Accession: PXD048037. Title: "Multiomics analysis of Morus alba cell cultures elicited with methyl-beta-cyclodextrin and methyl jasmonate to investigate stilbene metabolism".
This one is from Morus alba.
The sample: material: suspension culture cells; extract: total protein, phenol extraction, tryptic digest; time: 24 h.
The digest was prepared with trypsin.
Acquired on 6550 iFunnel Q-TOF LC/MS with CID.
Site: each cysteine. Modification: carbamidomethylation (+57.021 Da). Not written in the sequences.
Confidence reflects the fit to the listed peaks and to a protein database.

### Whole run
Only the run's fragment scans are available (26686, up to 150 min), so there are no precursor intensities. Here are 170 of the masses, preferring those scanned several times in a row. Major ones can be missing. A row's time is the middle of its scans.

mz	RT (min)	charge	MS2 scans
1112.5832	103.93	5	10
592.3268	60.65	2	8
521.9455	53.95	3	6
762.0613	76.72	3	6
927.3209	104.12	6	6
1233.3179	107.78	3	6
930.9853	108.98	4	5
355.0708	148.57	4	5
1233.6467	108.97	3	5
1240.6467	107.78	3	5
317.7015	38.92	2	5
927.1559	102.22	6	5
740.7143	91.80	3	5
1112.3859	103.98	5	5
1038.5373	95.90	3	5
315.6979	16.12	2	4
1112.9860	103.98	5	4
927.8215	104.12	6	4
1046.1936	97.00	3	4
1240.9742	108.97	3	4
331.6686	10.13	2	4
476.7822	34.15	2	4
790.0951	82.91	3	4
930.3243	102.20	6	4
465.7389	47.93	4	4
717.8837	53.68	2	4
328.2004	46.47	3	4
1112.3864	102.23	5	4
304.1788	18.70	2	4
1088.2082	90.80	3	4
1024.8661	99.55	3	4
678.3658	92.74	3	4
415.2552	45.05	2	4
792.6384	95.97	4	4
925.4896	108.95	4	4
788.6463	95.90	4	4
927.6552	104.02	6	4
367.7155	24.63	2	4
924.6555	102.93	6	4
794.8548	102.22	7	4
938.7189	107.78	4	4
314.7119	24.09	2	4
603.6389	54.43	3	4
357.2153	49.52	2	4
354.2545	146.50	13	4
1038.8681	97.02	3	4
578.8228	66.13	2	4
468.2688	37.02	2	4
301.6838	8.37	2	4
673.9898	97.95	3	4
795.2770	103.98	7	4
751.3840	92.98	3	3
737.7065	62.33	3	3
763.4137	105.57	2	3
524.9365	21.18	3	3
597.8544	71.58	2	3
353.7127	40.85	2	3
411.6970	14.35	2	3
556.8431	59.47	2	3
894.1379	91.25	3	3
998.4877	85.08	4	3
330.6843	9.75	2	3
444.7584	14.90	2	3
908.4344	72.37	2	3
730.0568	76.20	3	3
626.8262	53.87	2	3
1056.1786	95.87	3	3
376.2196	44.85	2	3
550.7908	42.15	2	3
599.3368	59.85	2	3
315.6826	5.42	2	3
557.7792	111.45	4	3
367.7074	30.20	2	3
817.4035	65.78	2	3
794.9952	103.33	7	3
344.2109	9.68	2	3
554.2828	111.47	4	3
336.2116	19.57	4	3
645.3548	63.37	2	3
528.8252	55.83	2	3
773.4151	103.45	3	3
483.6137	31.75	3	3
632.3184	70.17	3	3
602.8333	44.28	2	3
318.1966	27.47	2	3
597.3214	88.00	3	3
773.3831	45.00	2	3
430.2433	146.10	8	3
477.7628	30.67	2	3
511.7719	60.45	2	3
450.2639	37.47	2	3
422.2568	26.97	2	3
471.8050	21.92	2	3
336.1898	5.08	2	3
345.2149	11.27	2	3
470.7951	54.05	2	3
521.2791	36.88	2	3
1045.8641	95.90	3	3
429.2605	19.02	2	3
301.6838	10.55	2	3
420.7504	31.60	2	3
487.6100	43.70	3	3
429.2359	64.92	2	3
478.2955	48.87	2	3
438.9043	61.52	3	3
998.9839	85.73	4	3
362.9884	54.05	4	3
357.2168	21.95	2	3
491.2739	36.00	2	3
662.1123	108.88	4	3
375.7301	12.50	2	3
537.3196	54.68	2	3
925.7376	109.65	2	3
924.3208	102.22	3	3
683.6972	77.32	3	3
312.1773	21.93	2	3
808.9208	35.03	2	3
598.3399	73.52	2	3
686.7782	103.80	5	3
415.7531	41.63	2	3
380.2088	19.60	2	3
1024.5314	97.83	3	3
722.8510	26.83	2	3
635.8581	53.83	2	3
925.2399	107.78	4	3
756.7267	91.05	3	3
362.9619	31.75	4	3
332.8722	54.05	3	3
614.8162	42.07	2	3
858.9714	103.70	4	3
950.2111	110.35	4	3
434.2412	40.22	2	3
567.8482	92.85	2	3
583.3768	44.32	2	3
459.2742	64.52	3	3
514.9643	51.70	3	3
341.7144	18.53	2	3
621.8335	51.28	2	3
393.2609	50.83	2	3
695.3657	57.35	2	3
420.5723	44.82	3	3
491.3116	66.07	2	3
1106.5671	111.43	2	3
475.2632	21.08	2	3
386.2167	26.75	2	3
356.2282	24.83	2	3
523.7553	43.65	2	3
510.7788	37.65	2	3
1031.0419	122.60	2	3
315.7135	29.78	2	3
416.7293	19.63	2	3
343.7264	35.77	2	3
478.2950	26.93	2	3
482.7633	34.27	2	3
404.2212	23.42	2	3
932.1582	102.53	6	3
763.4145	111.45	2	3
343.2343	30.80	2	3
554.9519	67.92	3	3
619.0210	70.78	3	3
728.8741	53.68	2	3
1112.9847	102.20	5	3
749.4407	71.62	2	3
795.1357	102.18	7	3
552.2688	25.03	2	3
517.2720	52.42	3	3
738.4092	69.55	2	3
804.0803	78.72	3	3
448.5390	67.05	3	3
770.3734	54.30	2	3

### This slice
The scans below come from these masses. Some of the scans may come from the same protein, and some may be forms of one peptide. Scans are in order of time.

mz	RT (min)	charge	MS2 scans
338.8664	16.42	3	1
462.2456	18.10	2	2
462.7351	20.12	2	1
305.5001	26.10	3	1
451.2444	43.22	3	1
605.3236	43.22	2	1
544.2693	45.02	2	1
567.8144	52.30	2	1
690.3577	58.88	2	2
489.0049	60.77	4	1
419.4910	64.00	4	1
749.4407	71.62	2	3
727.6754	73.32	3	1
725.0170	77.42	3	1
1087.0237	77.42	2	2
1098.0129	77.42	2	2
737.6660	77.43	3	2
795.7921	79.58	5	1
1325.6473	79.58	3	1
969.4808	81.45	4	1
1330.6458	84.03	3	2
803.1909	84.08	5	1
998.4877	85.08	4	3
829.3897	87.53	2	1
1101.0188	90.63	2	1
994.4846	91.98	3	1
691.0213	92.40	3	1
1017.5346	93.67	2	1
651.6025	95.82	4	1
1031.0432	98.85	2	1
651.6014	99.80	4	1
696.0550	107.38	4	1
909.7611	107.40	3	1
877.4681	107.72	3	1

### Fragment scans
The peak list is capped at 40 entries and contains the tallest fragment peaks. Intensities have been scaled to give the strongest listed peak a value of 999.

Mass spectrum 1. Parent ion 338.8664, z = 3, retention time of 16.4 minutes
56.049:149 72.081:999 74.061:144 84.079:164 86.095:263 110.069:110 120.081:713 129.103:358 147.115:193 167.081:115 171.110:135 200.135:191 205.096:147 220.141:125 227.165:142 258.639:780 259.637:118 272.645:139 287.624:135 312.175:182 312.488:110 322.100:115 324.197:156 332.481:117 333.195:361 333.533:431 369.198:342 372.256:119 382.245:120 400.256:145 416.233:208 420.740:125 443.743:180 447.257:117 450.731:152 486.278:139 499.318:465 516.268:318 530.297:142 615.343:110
Peptide call: KAVTVFGHR (confidence 0.99)
Peaks accounted for:
Imm-V 72.081
y4++ 258.639
Imm-F 120.081
b5 499.318
parent-NH3+++ iso1 333.533
parent-NH3+++ 333.195
y3 369.198
y4 516.268
y2 312.175
y8++ 443.743
int. FG 205.096
b4 400.256
Imm-T 74.061
b8++ 420.740
b4-H2O 382.245
int. VTVF 447.257
y5 615.343
Imm-H 110.069

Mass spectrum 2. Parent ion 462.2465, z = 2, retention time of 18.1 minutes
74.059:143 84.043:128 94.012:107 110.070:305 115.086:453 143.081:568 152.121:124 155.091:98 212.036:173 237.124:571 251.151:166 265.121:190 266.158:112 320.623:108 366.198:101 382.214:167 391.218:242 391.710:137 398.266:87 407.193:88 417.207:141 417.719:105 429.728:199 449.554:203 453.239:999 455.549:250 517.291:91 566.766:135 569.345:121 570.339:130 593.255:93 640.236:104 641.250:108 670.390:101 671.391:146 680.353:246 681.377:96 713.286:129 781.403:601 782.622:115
Peptide call: AATYEQIK (confidence 0.90)
Peaks accounted for:
parent-H2O++ 453.239
y6 781.403
b2 143.081
a2 115.086
y5 680.353
Imm-T 74.059
Imm-E-H2O 84.043
y7-H2O++ 417.719
y4 517.291
b4 407.193

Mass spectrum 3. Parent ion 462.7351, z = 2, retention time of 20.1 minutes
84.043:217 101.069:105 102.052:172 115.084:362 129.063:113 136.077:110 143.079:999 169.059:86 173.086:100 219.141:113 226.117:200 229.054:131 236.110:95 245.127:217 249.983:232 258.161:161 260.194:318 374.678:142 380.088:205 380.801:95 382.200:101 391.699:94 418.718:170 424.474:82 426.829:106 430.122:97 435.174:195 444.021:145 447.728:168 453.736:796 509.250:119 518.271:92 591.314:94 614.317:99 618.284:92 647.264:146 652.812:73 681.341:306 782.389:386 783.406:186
Peptide call: AATYEEIK (confidence 0.30)
Peaks accounted for:
b2 143.079
parent-H2O++ 453.736
y6 782.389
a2 115.084
y2 260.194
y5 681.341
Imm-E-H2O 84.043
b3-H2O 226.117
b6-H2O 647.264
Imm-Y 136.077
y6++ 391.699
y4 518.271

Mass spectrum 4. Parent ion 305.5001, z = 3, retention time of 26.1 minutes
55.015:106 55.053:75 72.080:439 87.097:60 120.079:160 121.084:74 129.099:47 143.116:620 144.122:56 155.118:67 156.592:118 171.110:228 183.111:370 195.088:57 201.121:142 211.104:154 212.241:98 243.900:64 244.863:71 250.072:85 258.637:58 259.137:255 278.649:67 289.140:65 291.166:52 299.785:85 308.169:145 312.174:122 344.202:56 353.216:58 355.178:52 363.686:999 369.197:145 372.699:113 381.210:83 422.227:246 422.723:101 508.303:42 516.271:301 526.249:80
Compared with scan 1, the neutral mass is about 100.10 Da lighter. Recurring here: scan 1's y2, y3, y4 and y4++.
Peptide call: AVT(+27.99)VFGHR (confidence 0.75); alternatively (+27.99)-AVTVFGHR (confidence 0.15)
Peaks accounted for, taking the likeliest candidate:
y6-H2O++ 363.686
a2 143.116
Imm-V 72.080
y4 516.271
y7++ 422.227
b2 171.110
Imm-F 120.079
y5++ 308.169
y3 369.197
y2 312.174
y2++ 156.592
y6++ 372.699
b4-H2O 381.210
y4++ 258.637
int. GH 195.088

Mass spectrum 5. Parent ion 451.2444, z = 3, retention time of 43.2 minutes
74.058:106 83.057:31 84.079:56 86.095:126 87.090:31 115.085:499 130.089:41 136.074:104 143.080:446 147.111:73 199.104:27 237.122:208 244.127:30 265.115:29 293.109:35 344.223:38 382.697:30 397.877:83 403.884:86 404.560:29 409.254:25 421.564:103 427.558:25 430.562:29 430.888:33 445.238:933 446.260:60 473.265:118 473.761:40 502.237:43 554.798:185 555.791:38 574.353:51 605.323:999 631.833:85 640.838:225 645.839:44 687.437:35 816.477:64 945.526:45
Peptide call: AATYEEIKDAIK (confidence 0.99)
Peaks accounted for:
y10++ 605.323
parent-H2O+++ 445.238
a2 115.085
b2 143.080
y11++ 640.838
y9++ 554.798
Imm-L/I 86.095
y8++ 473.265
Imm-Y 136.074
y10+++ 403.884
y11-H2O++ 631.833
y1 147.111
y7 816.477
y4 446.260
y5 574.353
y8 945.526
b9-H2O++ 502.237
y1-NH3 130.089
y6++ 344.223
y6 687.437
b3 244.127
y11+++ 427.558

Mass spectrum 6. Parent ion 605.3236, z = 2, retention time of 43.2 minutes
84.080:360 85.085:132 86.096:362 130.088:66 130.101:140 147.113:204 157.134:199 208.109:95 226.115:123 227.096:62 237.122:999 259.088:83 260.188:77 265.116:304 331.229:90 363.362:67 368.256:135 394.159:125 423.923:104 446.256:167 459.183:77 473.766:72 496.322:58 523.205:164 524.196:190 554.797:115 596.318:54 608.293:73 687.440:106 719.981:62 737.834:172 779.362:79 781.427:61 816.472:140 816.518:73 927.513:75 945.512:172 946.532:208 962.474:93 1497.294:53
Relative to scan 5, this peptide measures about 142.08 Da lighter. The peaks in common include that scan's y1, y4, y6, y7, y8 and y9++.
Peptide call: TYEEIKDAIK (confidence 0.99)
Peaks accounted for:
a2 237.122
Imm-L/I 86.096
Imm-K-NH3 84.080
b2 265.116
y1 147.113
y8 945.512
y4 446.256
b4 523.205
y7 816.472
b3 394.159
y9++ 554.797
y6 687.440
y3 331.229
y8-H2O 927.513
y1-NH3 130.088
parent-H2O++ 596.318

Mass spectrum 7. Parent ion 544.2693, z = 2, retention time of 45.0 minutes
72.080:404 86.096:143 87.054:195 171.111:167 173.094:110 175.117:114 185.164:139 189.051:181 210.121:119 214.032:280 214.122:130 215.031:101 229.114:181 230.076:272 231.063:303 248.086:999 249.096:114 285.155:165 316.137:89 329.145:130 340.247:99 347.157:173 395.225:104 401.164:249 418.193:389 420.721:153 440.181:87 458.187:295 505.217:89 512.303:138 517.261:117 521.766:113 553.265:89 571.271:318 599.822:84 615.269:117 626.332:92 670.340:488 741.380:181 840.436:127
Peptide call: NDVELVAVND (confidence 0.99)
Peaks accounted for:
y2 248.086
b6 670.340
Imm-V 72.080
y4 418.193
b5 571.271
y2-NH3 231.063
b4 458.187
b2 230.076
y4-NH3 401.164
b7 741.380
y3 347.157
int. VA 171.111
int. AVN 285.155
Imm-L/I 86.096
b3 329.145
y5 517.261
b5-H2O 553.265
b4-H2O 440.181

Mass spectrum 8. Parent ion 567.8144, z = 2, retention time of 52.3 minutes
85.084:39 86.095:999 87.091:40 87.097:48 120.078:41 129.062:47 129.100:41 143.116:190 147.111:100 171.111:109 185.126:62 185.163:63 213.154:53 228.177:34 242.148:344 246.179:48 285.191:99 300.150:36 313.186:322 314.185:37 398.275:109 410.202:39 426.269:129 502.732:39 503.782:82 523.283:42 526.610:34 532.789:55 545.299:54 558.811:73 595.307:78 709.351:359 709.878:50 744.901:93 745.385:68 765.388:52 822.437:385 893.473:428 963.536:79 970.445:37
Peptide call: AGIALNSN(+0.98)FVK (confidence 0.90)
Peaks accounted for:
Imm-L/I 86.095
y8 893.473
y7 822.437
y6 709.351
b3 242.148
b4 313.186
b5 426.269
a5 398.275
int. GI 171.111
y1 147.111
a4 285.191
y9++ 503.782
y5 595.307
parent-H2O++ 558.811
int. IA 185.126
y2 246.179
b6-NH3 523.283
y1-H2O 129.100

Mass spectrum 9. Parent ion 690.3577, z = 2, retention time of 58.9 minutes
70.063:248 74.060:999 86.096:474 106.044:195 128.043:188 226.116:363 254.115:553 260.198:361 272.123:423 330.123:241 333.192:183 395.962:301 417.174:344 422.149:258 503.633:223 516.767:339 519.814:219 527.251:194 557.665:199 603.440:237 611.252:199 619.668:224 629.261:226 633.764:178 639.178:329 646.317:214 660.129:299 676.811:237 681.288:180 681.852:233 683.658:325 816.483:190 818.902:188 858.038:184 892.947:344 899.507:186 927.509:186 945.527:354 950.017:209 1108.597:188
Peptide call: (+27.99)-AATYEEIKDAIK (confidence 0.35)
Peaks accounted for:
Imm-T 74.060
b3-H2O 254.115
Imm-L/I 86.096
b3 272.123
y2 260.198
y8 945.527
b4-H2O 417.174
parent-NH3++ 681.852
y7 816.483
y9 1108.597
y8-H2O 927.509

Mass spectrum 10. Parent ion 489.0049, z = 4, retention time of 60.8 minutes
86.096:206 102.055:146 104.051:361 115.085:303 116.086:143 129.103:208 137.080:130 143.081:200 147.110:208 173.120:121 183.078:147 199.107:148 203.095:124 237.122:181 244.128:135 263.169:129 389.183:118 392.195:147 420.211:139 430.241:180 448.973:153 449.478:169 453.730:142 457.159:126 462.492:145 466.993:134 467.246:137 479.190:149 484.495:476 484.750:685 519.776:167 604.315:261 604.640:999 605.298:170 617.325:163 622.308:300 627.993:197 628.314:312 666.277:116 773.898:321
Compared with scan 5, the neutral mass is about 601.28 Da heavier. Recurring here: scan 5's b2, b3 and y1. Shifted by that mass, divided by the ion's charge: that scan's y8++ to 773.898 (y14++ here), y10+++ to 604.315 (y16+++ here), y11+++ to 627.993 (y17+++ here).
Peptide call: AATYEEIKDAIKEASEGK (confidence 0.90)
Peaks accounted for:
parent-NH3++++ 484.750
parent-H2O++++ 484.495
y14++ 773.898
a2 115.085
y16+++ 604.315
y1 147.110
y1-H2O 129.103
Imm-L/I 86.096
b2 143.081
y17+++ 627.993
y5-H2O++ 237.122
y12+++ 430.241
Imm-E 102.055
b8++ 453.730
y4 420.211
b3 244.128
b4-H2O 389.183

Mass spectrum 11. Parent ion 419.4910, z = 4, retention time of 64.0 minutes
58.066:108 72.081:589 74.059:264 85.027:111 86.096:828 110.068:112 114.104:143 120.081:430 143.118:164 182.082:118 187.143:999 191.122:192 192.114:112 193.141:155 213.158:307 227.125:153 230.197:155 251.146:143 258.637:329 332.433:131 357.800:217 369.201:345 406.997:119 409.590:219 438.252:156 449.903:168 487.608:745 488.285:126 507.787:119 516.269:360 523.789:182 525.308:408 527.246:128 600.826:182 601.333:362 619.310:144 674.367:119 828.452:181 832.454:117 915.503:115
Compared with scan 1, this peptide measures about 660.36 Da heavier. Shared peaks include that scan's y3, y4 and y4++.
Peptide call: TLLFGEKAVTVFGHR (confidence 0.99)
Peaks accounted for:
a2 187.143
Imm-L/I 86.096
y13+++ 487.608
Imm-V 72.081
Imm-F 120.081
y14+++ 525.308
y4 516.269
y3 369.201
y4++ 258.637
y11++ 600.826
y12+++ 449.903
y12++ 674.367
y9++ 507.787

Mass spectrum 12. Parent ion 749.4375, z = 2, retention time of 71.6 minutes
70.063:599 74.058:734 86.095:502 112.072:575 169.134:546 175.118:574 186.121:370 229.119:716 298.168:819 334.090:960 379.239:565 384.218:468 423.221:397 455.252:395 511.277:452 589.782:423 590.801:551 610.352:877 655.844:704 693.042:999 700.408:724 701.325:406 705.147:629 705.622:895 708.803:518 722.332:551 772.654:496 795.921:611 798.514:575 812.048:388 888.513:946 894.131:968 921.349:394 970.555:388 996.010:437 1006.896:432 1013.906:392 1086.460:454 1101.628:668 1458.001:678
Peptide call: VPTVNVSVVDLTVR (confidence 0.60)
Peaks accounted for:
y8 888.513
b6 610.352
y10 1101.628
Imm-P 70.063
y1 175.118
b4-H2O 379.239
a2 169.134
Imm-L/I 86.095
y9-NH3 970.555

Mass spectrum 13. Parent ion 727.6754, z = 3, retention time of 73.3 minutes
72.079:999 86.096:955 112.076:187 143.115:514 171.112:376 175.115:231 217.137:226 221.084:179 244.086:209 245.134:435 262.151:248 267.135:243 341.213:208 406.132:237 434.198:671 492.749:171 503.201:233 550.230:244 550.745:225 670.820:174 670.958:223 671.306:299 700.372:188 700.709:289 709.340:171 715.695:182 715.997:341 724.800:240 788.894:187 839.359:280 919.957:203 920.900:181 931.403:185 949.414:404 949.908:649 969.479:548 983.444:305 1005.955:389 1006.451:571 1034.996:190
Peptide call: GILGYTEEDVVSTDFVGDSR with a sodium ion in place of a proton (+21.982 Da); the site is not settled (confidence 0.40)
Peaks accounted for:
Imm-V 72.079
Imm-L/I 86.096
y4 434.198
y17++ iso1 949.908
y18++ iso1 1006.451
a2 143.115
y17++ 949.414
y18++ 1005.955
b2 171.112
y9 983.444
y15++ 839.359
y2 262.151
y5++ 267.135
b4 341.213
y16++ 920.900

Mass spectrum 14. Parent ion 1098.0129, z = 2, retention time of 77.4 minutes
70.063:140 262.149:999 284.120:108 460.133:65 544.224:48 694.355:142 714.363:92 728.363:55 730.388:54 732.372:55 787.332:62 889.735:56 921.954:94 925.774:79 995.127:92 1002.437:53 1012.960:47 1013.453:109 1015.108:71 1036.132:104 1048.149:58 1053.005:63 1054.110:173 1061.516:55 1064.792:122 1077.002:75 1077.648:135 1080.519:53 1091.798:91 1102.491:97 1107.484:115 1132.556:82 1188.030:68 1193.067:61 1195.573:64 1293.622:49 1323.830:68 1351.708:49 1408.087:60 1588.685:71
Peptide call: GILGYTEEDVVSTDFIGDSR, carrying a sodium ion in place of a proton (+21.982 Da) at an undetermined site (confidence 0.40)
Peaks accounted for:
y2 262.149
y6 694.355
y11 1195.573
y14-NH3++ 787.332
y18++ 1012.960

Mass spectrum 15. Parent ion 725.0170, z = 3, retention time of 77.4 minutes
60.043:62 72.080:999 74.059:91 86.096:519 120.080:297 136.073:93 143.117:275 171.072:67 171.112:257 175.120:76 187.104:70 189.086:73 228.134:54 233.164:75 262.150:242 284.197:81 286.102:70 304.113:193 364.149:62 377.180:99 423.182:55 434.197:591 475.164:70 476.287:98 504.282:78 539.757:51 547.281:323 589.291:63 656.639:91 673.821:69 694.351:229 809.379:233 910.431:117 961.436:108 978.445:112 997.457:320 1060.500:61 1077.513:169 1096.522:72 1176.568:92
Peptide call: GILGYTEEDVVSTDFIGDSR (confidence 0.99)
Peaks accounted for:
Imm-V 72.080
y4 434.197
Imm-L/I 86.096
y5 547.281
y9 997.457
Imm-F 120.080
a2 143.117
b2 171.112
y2 262.150
y7 809.379
y6 694.351
int. STD 304.113
b10 1077.513
y8 910.431
b9 978.445
y3 377.180
a5 476.287
Imm-Y 136.073
b11 1176.568
Imm-T 74.059
b3 284.197
b5 504.282
y1 175.120
int. ST 189.086
y10 1096.522
int. TEED 475.164
int. STD-H2O 286.102
y11-H2O++ 589.291
int. TDF 364.149
y10-H2O++ 539.757

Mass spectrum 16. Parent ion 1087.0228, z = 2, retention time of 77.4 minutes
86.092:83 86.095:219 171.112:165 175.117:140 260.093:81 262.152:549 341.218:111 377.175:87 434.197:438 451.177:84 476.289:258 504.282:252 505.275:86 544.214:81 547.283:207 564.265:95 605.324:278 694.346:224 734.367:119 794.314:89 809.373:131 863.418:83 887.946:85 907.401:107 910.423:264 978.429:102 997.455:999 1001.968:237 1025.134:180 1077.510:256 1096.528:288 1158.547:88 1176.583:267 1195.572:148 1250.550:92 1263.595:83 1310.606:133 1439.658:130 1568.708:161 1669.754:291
Same neutral mass as scan 15, in a different charge state and at about the same time. The peaks in common include that scan's y3, y4, y5, y6, y7, y8, y9 and y10.
Peptide call: GILGYTEEDVVSTDFIGDSR (confidence 0.99)
Peaks accounted for:
y9 997.455
y2 262.152
y4 434.197
y15 1669.754
y10 1096.528
b6 605.324
b11 1176.583
y8 910.423
a5 476.289
b10 1077.510
b5 504.282
y18++ 1001.968
y6 694.346
Imm-L/I 86.095
y5 547.283
b2 171.112
y14 1568.708
y11 1195.572
y1 175.117
y12 1310.606
y7 809.373
y13 1439.658
b7 734.367
b4 341.218
b9 978.429
b11-H2O 1158.547
y3 377.175
b8 863.418
b12 1263.595

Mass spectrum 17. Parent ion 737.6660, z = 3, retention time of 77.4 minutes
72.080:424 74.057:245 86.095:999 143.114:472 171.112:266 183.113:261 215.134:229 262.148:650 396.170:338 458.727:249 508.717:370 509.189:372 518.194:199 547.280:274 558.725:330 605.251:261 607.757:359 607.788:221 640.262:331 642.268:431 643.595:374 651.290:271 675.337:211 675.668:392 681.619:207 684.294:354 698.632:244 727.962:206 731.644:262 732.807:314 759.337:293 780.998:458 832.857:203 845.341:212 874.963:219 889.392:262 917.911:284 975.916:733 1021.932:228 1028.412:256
Peptide call: unidentified

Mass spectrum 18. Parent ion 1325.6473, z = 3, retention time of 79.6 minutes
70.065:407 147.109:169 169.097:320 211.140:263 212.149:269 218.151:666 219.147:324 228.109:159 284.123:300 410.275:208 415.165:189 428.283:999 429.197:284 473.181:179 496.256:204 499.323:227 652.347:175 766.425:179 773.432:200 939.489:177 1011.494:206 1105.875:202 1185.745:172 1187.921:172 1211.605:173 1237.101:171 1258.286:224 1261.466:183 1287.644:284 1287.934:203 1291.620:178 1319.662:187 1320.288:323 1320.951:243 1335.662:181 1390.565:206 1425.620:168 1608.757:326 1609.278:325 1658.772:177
Peptide call: DAPMFVVGVNEHEYKPELNVVSNASCTTNCLAPLAK (confidence 0.60)
Peaks accounted for:
y4 428.283
y2 218.151
Imm-P 70.065
b3 284.123
y5 499.323
y4-H2O 410.275
b4 415.165
parent-H2O+++ 1319.662
y12 1335.662
b13 1425.620

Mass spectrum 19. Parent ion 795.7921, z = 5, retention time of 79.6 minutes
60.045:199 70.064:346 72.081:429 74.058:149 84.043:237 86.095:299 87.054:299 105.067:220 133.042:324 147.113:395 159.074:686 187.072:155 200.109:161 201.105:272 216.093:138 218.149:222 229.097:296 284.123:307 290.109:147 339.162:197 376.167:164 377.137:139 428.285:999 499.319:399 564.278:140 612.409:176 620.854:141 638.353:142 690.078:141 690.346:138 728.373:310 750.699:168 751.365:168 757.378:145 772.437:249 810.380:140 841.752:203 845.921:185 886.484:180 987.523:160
Peptide call: DAPMFVVGVNEHEYKPELNVVSNASCTTNCLAPLAK (confidence 0.90)
Peaks accounted for:
y4 428.285
a2 159.074
Imm-V 72.081
y5 499.319
y1 147.113
Imm-P 70.064
Imm-C(cam) 133.042
b3 284.123
Imm-L/I 86.095
Imm-N 87.054
y7 772.437
Imm-E-H2O 84.043
y2 218.149
Imm-S 60.045
y8 886.484
y6 612.409
int. PMF 376.167
y9 987.523
b2 187.072

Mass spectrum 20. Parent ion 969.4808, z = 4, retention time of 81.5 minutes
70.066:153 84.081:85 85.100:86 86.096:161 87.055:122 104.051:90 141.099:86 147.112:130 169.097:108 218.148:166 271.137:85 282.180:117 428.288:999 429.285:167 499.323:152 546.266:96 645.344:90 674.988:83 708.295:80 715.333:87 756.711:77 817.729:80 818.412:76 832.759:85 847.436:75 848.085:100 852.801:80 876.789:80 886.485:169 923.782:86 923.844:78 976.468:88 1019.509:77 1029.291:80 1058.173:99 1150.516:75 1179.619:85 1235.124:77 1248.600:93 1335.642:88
Peptide call: APMFVVGVNEHEYKPELDIVSNASCTTNCLAPLAK (confidence 0.90)
Peaks accounted for:
y4 428.288
y8 886.485
y2 218.148
Imm-L/I 86.096
Imm-P 70.066
y5 499.323
y1 147.112
Imm-N 87.055
int. LAP 282.180
b2 169.097
b5 546.266
y11 1248.600
b6 645.344
Imm-M 104.051
y12 1335.642
a2 141.099
Imm-K-NH3 84.081
b20+++ 756.711
b18-H2O++ 1019.509
b22++ 1235.124
b23+++ 847.436

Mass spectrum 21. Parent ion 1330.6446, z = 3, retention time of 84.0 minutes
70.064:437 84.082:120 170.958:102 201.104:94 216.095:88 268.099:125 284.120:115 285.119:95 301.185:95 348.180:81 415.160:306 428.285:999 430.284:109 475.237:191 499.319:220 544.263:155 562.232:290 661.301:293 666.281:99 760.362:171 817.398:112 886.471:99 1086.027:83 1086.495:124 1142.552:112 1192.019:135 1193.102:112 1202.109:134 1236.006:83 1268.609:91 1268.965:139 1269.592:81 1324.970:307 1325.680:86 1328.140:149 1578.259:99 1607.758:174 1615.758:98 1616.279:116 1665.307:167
Relative to scan 20, this peptide measures about 115.02 Da heavier. Shared peaks include that scan's y4, y5 and y8. Moved by the same mass: that scan's b2 to 284.120 (b3 here), b6 to 760.362 (b7 here).
Peptide call: DAPMFVVGVNEHEYKPELDIVSNASCTTNCLAPLAK (confidence 0.90)
Peaks accounted for:
y4 428.285
Imm-P 70.064
parent-NH3+++ 1324.970
b4 415.160
b6 661.301
b5 562.232
y5 499.319
int. PMFV 475.237
y15 1607.758
b7 760.362
y30++ 1665.307
b24++ 1328.140
Imm-K-NH3 84.082
b3 284.120
b20++ 1142.552
y22-NH3++ 1193.102
b8 817.398
y8 886.471
y28-H2O++ 1578.259
y29++ 1615.758
y34+++ 1268.609
b19++ 1086.027

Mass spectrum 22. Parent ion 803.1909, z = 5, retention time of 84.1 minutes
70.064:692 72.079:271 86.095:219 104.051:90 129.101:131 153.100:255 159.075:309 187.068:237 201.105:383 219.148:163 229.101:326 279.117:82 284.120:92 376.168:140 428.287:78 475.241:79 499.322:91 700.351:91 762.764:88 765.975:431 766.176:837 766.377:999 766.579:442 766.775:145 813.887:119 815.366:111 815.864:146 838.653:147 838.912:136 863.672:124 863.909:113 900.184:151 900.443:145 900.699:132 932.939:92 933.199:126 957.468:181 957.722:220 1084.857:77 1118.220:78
Peptide call: DAPMFVVGVNEHEYKPELDIVSNASCTTNCLAPLAK + a sodium ion in place of a proton (+21.982 Da) (site open) (confidence 0.40)
Peaks accounted for:
Imm-P 70.064
a2 159.075
Imm-V 72.079
b2 187.068
Imm-L/I 86.095
int. PMF 376.168
y1-H2O 129.101
b3 284.120
y5 499.322
Imm-M 104.051
y4 428.287
y29+++ 1084.857

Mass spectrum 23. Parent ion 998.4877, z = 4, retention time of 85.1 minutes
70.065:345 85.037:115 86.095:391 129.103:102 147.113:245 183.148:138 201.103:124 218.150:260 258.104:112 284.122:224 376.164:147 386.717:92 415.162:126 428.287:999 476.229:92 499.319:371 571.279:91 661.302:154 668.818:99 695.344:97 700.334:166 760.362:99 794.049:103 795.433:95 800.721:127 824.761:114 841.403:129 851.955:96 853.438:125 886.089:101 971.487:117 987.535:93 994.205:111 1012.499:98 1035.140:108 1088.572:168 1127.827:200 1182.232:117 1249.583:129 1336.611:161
Peptide call: DAPMFVVGVNEHEYKPELDIVSNASCTTNCLAPLAK with an M+1 precursor (confidence 0.85)
Peaks accounted for:
y4 428.287
Imm-L/I 86.095
y5 499.319
Imm-P 70.065
y2 218.150
y1 147.113
b3 284.122
y10 1088.572
b6 661.302
int. PMF 376.164
b4 415.162
y1-H2O 129.103
b7 760.362
b10-H2O 1012.499
y9 987.535
y7++ 386.717

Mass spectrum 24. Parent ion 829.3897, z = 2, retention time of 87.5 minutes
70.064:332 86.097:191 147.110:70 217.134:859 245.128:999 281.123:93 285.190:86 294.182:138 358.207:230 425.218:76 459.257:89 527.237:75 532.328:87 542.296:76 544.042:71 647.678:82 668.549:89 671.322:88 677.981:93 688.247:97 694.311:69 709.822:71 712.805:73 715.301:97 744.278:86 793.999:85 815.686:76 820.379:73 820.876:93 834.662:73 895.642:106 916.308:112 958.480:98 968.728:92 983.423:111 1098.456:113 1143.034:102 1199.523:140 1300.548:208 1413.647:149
Peptide call: PFITTDYMTYMFK (confidence 0.99)
Peaks accounted for:
b2 245.128
a2 217.134
Imm-P 70.064
b3 358.207
y10 1300.548
Imm-L/I 86.097
y11 1413.647
y9 1199.523
y2 294.182
y8 1098.456
y7 983.423
parent-NH3++ 820.876
b4 459.257
y5-H2O 671.322
b5-H2O 542.296
y3 425.218
y6 820.379
y1 147.110

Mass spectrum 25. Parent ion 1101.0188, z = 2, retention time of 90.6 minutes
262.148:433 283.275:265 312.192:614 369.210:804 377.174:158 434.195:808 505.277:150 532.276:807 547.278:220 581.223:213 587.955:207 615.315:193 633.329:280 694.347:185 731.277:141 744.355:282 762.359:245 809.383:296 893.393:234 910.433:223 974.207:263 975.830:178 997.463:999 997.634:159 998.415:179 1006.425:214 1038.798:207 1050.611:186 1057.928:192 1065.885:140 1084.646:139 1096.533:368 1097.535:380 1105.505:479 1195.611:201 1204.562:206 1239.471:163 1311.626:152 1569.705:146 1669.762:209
Relative to scan 16, this peptide measures about 27.99 Da heavier. Recurring here: that scan's y4, y5, y6, y7, y8, y9, y10 and y15. Shifted by that mass: scan 16's b4 to 369.210, b5 to 532.276, b6 to 633.329, b7 to 762.359, b9 to 1006.425.
Peptide call: (+27.99)-GILGYTEEDVVSTDFIGDSR (confidence 0.90)
Peaks accounted for:
y9 997.463
y4 434.195
b5 532.276
b4 369.210
b3 312.192
b10 1105.505
y2 262.148
y10 iso1 1097.535
y10 1096.533
y7 809.383
b7-H2O 744.355
b6 633.329
b7 762.359
y8-NH3 893.393
y8 910.433
y5 547.278
b9 1006.425
y15 1669.762
b11 1204.562
y11 1195.611
b6-H2O 615.315
y6 694.347
y3 377.174

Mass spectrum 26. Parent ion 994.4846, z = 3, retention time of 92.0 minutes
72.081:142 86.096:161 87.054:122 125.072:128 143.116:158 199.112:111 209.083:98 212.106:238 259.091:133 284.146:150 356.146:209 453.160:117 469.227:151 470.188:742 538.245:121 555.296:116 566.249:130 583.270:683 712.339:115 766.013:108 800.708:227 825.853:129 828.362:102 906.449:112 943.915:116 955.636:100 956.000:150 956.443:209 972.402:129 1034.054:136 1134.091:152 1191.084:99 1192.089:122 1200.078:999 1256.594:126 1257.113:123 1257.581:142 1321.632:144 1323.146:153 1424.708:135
Peptide call: no confident match

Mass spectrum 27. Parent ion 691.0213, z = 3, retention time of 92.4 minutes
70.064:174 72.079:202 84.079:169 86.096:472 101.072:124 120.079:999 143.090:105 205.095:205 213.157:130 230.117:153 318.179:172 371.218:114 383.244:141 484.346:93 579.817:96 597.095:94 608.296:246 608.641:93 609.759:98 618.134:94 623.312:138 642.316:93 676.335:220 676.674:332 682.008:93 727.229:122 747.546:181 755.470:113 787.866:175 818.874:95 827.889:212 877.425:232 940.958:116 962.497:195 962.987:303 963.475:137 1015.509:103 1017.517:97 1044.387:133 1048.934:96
Peptide call: no reliable match

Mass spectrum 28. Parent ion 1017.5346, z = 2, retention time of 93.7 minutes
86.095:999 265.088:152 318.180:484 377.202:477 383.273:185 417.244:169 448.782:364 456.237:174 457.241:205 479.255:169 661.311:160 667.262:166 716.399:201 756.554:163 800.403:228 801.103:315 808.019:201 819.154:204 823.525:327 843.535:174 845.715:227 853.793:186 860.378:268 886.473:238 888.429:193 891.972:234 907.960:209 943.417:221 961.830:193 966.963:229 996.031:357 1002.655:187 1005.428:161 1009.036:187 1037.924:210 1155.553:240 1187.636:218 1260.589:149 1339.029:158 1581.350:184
Peptide call: unidentified

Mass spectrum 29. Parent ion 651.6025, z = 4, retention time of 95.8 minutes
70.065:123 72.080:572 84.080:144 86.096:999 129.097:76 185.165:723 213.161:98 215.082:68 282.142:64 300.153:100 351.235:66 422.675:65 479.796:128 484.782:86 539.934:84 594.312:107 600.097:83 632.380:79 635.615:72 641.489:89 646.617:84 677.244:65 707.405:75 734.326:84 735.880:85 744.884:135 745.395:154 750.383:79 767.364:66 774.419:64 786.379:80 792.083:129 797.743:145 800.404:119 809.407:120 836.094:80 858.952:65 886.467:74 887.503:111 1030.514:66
Peptide call: VINDKFGIVEGLMTTVHSITATQ(+0.98)K (confidence 0.60)
Peaks accounted for:
Imm-L/I 86.096
a2 185.165
Imm-V 72.080
y22+++ 797.743
Imm-K-NH3 84.080
y14++ 744.884
y15++ 809.407
y15-H2O++ 800.404
b8 887.503
y11++ 594.312
b2 213.161
b9-H2O++ 484.782
y14-H2O++ 735.880
y15+++ 539.934
y8 886.467
y16++ 858.952
b7 774.419

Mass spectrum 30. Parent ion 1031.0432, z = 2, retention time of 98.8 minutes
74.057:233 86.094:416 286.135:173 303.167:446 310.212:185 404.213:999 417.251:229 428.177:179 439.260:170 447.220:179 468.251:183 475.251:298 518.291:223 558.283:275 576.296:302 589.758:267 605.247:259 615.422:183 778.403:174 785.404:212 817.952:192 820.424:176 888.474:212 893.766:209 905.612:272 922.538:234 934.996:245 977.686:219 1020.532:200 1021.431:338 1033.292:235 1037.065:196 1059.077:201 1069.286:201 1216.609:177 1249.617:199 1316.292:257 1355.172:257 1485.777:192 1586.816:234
Peptide call: FGIVEGLMTTVHSITATQK(+27.99) (confidence 0.20); alternatively FGIVEGLMTTVHSITAT(+27.99)QK (confidence 0.05)
Peaks accounted for, taking the likeliest candidate:
y3 404.213
y2 303.167
Imm-L/I 86.094
y5 576.296
y4 475.251
y5-H2O 558.283
b18-H2O++ 934.996
b15 1586.816
b4 417.251
b14 1485.777
b16-H2O++ 820.424
y2-NH3 286.135

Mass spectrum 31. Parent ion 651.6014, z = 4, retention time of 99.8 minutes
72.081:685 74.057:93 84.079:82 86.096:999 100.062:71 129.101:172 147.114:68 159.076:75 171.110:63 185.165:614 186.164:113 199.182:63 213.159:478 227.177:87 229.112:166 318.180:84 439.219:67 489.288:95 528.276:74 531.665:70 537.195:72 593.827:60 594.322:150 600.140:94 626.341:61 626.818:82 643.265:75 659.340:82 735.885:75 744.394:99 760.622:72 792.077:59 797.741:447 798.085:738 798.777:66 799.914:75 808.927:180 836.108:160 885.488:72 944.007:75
Peptide call: VIN(+0.98)DKFGIVEGLMTTVHSITATQK (confidence 0.50); alternatively VINDKFGIVEGLMTTVHSITATQK with an M+1 precursor (confidence 0.15)
Peaks accounted for, taking the likeliest candidate:
Imm-L/I 86.096
Imm-V 72.081
a2 185.165
b2 213.159
y22+++ 797.741
y15++ 808.927
y1-H2O 129.101
y14++ 744.394
int. FGI 318.180
y12++ 659.340
y15-H2O++ 799.914
y14-NH3++ 735.885
y8 885.488
y1 147.114
y11++ 593.827

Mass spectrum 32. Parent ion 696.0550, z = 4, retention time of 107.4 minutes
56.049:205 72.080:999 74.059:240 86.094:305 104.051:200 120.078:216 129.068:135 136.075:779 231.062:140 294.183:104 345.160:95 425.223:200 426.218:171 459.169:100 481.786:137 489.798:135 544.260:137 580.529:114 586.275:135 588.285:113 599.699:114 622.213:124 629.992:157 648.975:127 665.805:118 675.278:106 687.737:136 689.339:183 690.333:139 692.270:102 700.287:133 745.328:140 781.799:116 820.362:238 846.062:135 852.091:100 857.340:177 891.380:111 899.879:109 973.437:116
Peptide call: DDVELVAVNDPFITTDYM(+15.99)TYMFK with a calcium ion in place of two protons (+37.947 Da) (unlocalised) (confidence 0.35)
Peaks accounted for:
Imm-V 72.080
Imm-Y 136.075
Imm-L/I 86.094
y1++ 74.059
Imm-F 120.078
y3 425.223
Imm-M 104.051
y5 689.339
b2 231.062
y4 588.285
y2 294.183
b4 459.169

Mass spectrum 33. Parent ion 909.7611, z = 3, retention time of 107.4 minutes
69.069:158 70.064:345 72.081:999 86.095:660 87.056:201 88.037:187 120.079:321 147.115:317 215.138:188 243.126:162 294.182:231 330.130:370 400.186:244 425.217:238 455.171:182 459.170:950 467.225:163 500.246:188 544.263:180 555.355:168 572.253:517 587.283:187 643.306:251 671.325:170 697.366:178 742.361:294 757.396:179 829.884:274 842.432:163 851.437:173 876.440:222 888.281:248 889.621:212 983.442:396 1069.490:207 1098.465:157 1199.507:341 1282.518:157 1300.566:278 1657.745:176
Relative to scan 24, this peptide measures about 1069.50 Da heavier. The peaks in common include scan 24's y1, y2, y3, y7, y8, y9 and y10.
Peptide call: DDVELVAVNDPFITTDYMTYMFK (confidence 0.99)
Peaks accounted for:
Imm-V 72.081
b4 459.170
Imm-L/I 86.095
b5 572.253
y7 983.442
b3 330.130
Imm-P 70.064
y9 1199.507
Imm-F 120.079
y1 147.115
b7 742.361
y10 1300.566
y3 425.217
y2 294.182
y18-H2O++ 1069.490
Imm-N 87.056
int. IT 215.138
a5 544.263
y13 1657.745
b6 671.325
y8 1098.465

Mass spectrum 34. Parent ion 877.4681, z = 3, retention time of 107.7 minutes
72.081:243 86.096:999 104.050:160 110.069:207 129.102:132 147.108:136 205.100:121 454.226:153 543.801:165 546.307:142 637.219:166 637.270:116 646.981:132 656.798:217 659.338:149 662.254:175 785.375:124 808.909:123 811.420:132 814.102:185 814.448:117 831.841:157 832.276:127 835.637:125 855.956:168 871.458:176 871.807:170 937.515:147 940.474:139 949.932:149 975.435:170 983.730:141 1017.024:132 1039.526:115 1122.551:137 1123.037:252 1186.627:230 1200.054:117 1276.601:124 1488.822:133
Peptide call: (+27.99)-VINDKFGIVEGLMTTVHSITATQK (confidence 0.30)
Peaks accounted for:
Imm-L/I 86.096
Imm-V 72.081
y11 1186.627
Imm-H 110.069
parent-H2O+++ 871.458
parent-NH3+++ 871.807
Imm-M 104.050
y12++ 659.338
y19++ 1017.024
y1-H2O 129.102
b7-NH3 785.375
y15++ 808.909

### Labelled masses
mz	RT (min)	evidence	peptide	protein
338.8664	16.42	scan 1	KAVTVFGHR	Glyceraldehyde-3-phosphate dehydrogenase (W9RTC6)
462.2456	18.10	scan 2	AATYEQIK	a variant or close relative of Glyceraldehyde-3-phosphate dehydrogenase (W9RTC6)
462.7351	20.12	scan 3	AATYEEIK (only a guess)	Glyceraldehyde-3-phosphate dehydrogenase (W9RTC6), if the peptide is right
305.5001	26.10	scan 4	AVT(+27.99)VFGHR (site uncertain)	Glyceraldehyde-3-phosphate dehydrogenase (W9RTC6)
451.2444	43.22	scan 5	AATYEEIKDAIK	Glyceraldehyde-3-phosphate dehydrogenase (W9RTC6)
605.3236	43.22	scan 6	TYEEIKDAIK	Glyceraldehyde-3-phosphate dehydrogenase (W9RTC6)
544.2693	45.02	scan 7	NDVELVAVND	Glyceraldehyde-3-phosphate dehydrogenase (W9RTC6)
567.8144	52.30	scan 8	AGIALNSN(+0.98)FVK	Glyceraldehyde-3-phosphate dehydrogenase (W9RTC6)
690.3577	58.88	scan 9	(+27.99)-AATYEEIKDAIK (only a guess)	Glyceraldehyde-3-phosphate dehydrogenase (W9RTC6), if the peptide is right
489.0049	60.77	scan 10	AATYEEIKDAIKEASEGK	Glyceraldehyde-3-phosphate dehydrogenase (W9RTC6)
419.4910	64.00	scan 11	TLLFGEKAVTVFGHR	Glyceraldehyde-3-phosphate dehydrogenase (W9RTC6)
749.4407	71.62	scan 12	VPTVNVSVVDLTVR (uncertain)	a variant or close relative of Glyceraldehyde-3-phosphate dehydrogenase (W9RTC6), if the peptide is right
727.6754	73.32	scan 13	GILGYTEEDVVSTDFVGDSR, carrying a sodium ion in place of a proton (+21.982 Da) at an undetermined site (only a guess)	Glyceraldehyde-3-phosphate dehydrogenase (W9RTC6), if the peptide is right
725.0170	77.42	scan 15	GILGYTEEDVVSTDFIGDSR	a variant or close relative of Glyceraldehyde-3-phosphate dehydrogenase (W9RTC6)
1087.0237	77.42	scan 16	GILGYTEEDVVSTDFIGDSR	a variant or close relative of Glyceraldehyde-3-phosphate dehydrogenase (W9RTC6)
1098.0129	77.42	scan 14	GILGYTEEDVVSTDFIGDSR with a sodium ion in place of a proton (+21.982 Da); the site is not settled (only a guess)	a variant or close relative of Glyceraldehyde-3-phosphate dehydrogenase (W9RTC6), if the peptide is right
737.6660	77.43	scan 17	not assigned	-
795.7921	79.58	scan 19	DAPMFVVGVNEHEYKPELNVVSNASCTTNCLAPLAK	a variant or close relative of Glyceraldehyde-3-phosphate dehydrogenase (W9RTC6)
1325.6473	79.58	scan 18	DAPMFVVGVNEHEYKPELNVVSNASCTTNCLAPLAK (uncertain)	a variant or close relative of Glyceraldehyde-3-phosphate dehydrogenase (W9RTC6), if the peptide is right
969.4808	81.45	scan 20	APMFVVGVNEHEYKPELDIVSNASCTTNCLAPLAK	Glyceraldehyde-3-phosphate dehydrogenase (W9RTC6)
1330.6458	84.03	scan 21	DAPMFVVGVNEHEYKPELDIVSNASCTTNCLAPLAK	Glyceraldehyde-3-phosphate dehydrogenase (W9RTC6)
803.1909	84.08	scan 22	DAPMFVVGVNEHEYKPELDIVSNASCTTNCLAPLAK + a sodium ion in place of a proton (+21.982 Da) (site open) (only a guess)	Glyceraldehyde-3-phosphate dehydrogenase (W9RTC6), if the peptide is right
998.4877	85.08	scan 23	DAPMFVVGVNEHEYKPELDIVSNASCTTNCLAPLAK with an M+1 precursor	Glyceraldehyde-3-phosphate dehydrogenase (W9RTC6)
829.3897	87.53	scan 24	PFITTDYMTYMFK	Glyceraldehyde-3-phosphate dehydrogenase (W9RTC6)
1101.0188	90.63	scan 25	(+27.99)-GILGYTEEDVVSTDFIGDSR	a variant or close relative of Glyceraldehyde-3-phosphate dehydrogenase (W9RTC6)
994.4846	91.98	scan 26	not assigned	-
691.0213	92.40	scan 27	not assigned	-
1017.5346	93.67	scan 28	not assigned	-
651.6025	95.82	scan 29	VINDKFGIVEGLMTTVHSITATQ(+0.98)K (uncertain)	Glyceraldehyde-3-phosphate dehydrogenase (W9RTC6), if the peptide is right
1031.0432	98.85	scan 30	FGIVEGLMTTVHSITATQK(+27.99) (only a guess)	Glyceraldehyde-3-phosphate dehydrogenase (W9RTC6), if the peptide is right
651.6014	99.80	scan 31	VIN(+0.98)DKFGIVEGLMTTVHSITATQK (only a guess)	Glyceraldehyde-3-phosphate dehydrogenase (W9RTC6), if the peptide is right
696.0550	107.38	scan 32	DDVELVAVNDPFITTDYM(+15.99)TYMFK plus a calcium ion in place of two protons (+37.947 Da), site not determined (only a guess)	Glyceraldehyde-3-phosphate dehydrogenase (W9RTC6) (or a close relative), if the peptide is right
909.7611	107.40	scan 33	DDVELVAVNDPFITTDYMTYMFK	Glyceraldehyde-3-phosphate dehydrogenase (W9RTC6) (or a close relative)
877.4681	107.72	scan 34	(+27.99)-VINDKFGIVEGLMTTVHSITATQK (only a guess)	Glyceraldehyde-3-phosphate dehydrogenase (W9RTC6), if the peptide is right

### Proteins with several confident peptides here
- Scans 1, 2, 4, 5, 6, 7, 8, 10, 11, 15, 16, 19, 20, 21, 23, 24, 25 and 33: 15 peptides of Glyceraldehyde-3-phosphate dehydrogenase (L484_006727, W9RTC6, Morus notabilis) or of its close relatives. Scans 3, 9, 12, 13, 14, 18, 22, 29, 30, 31, 32 and 34 may belong here too.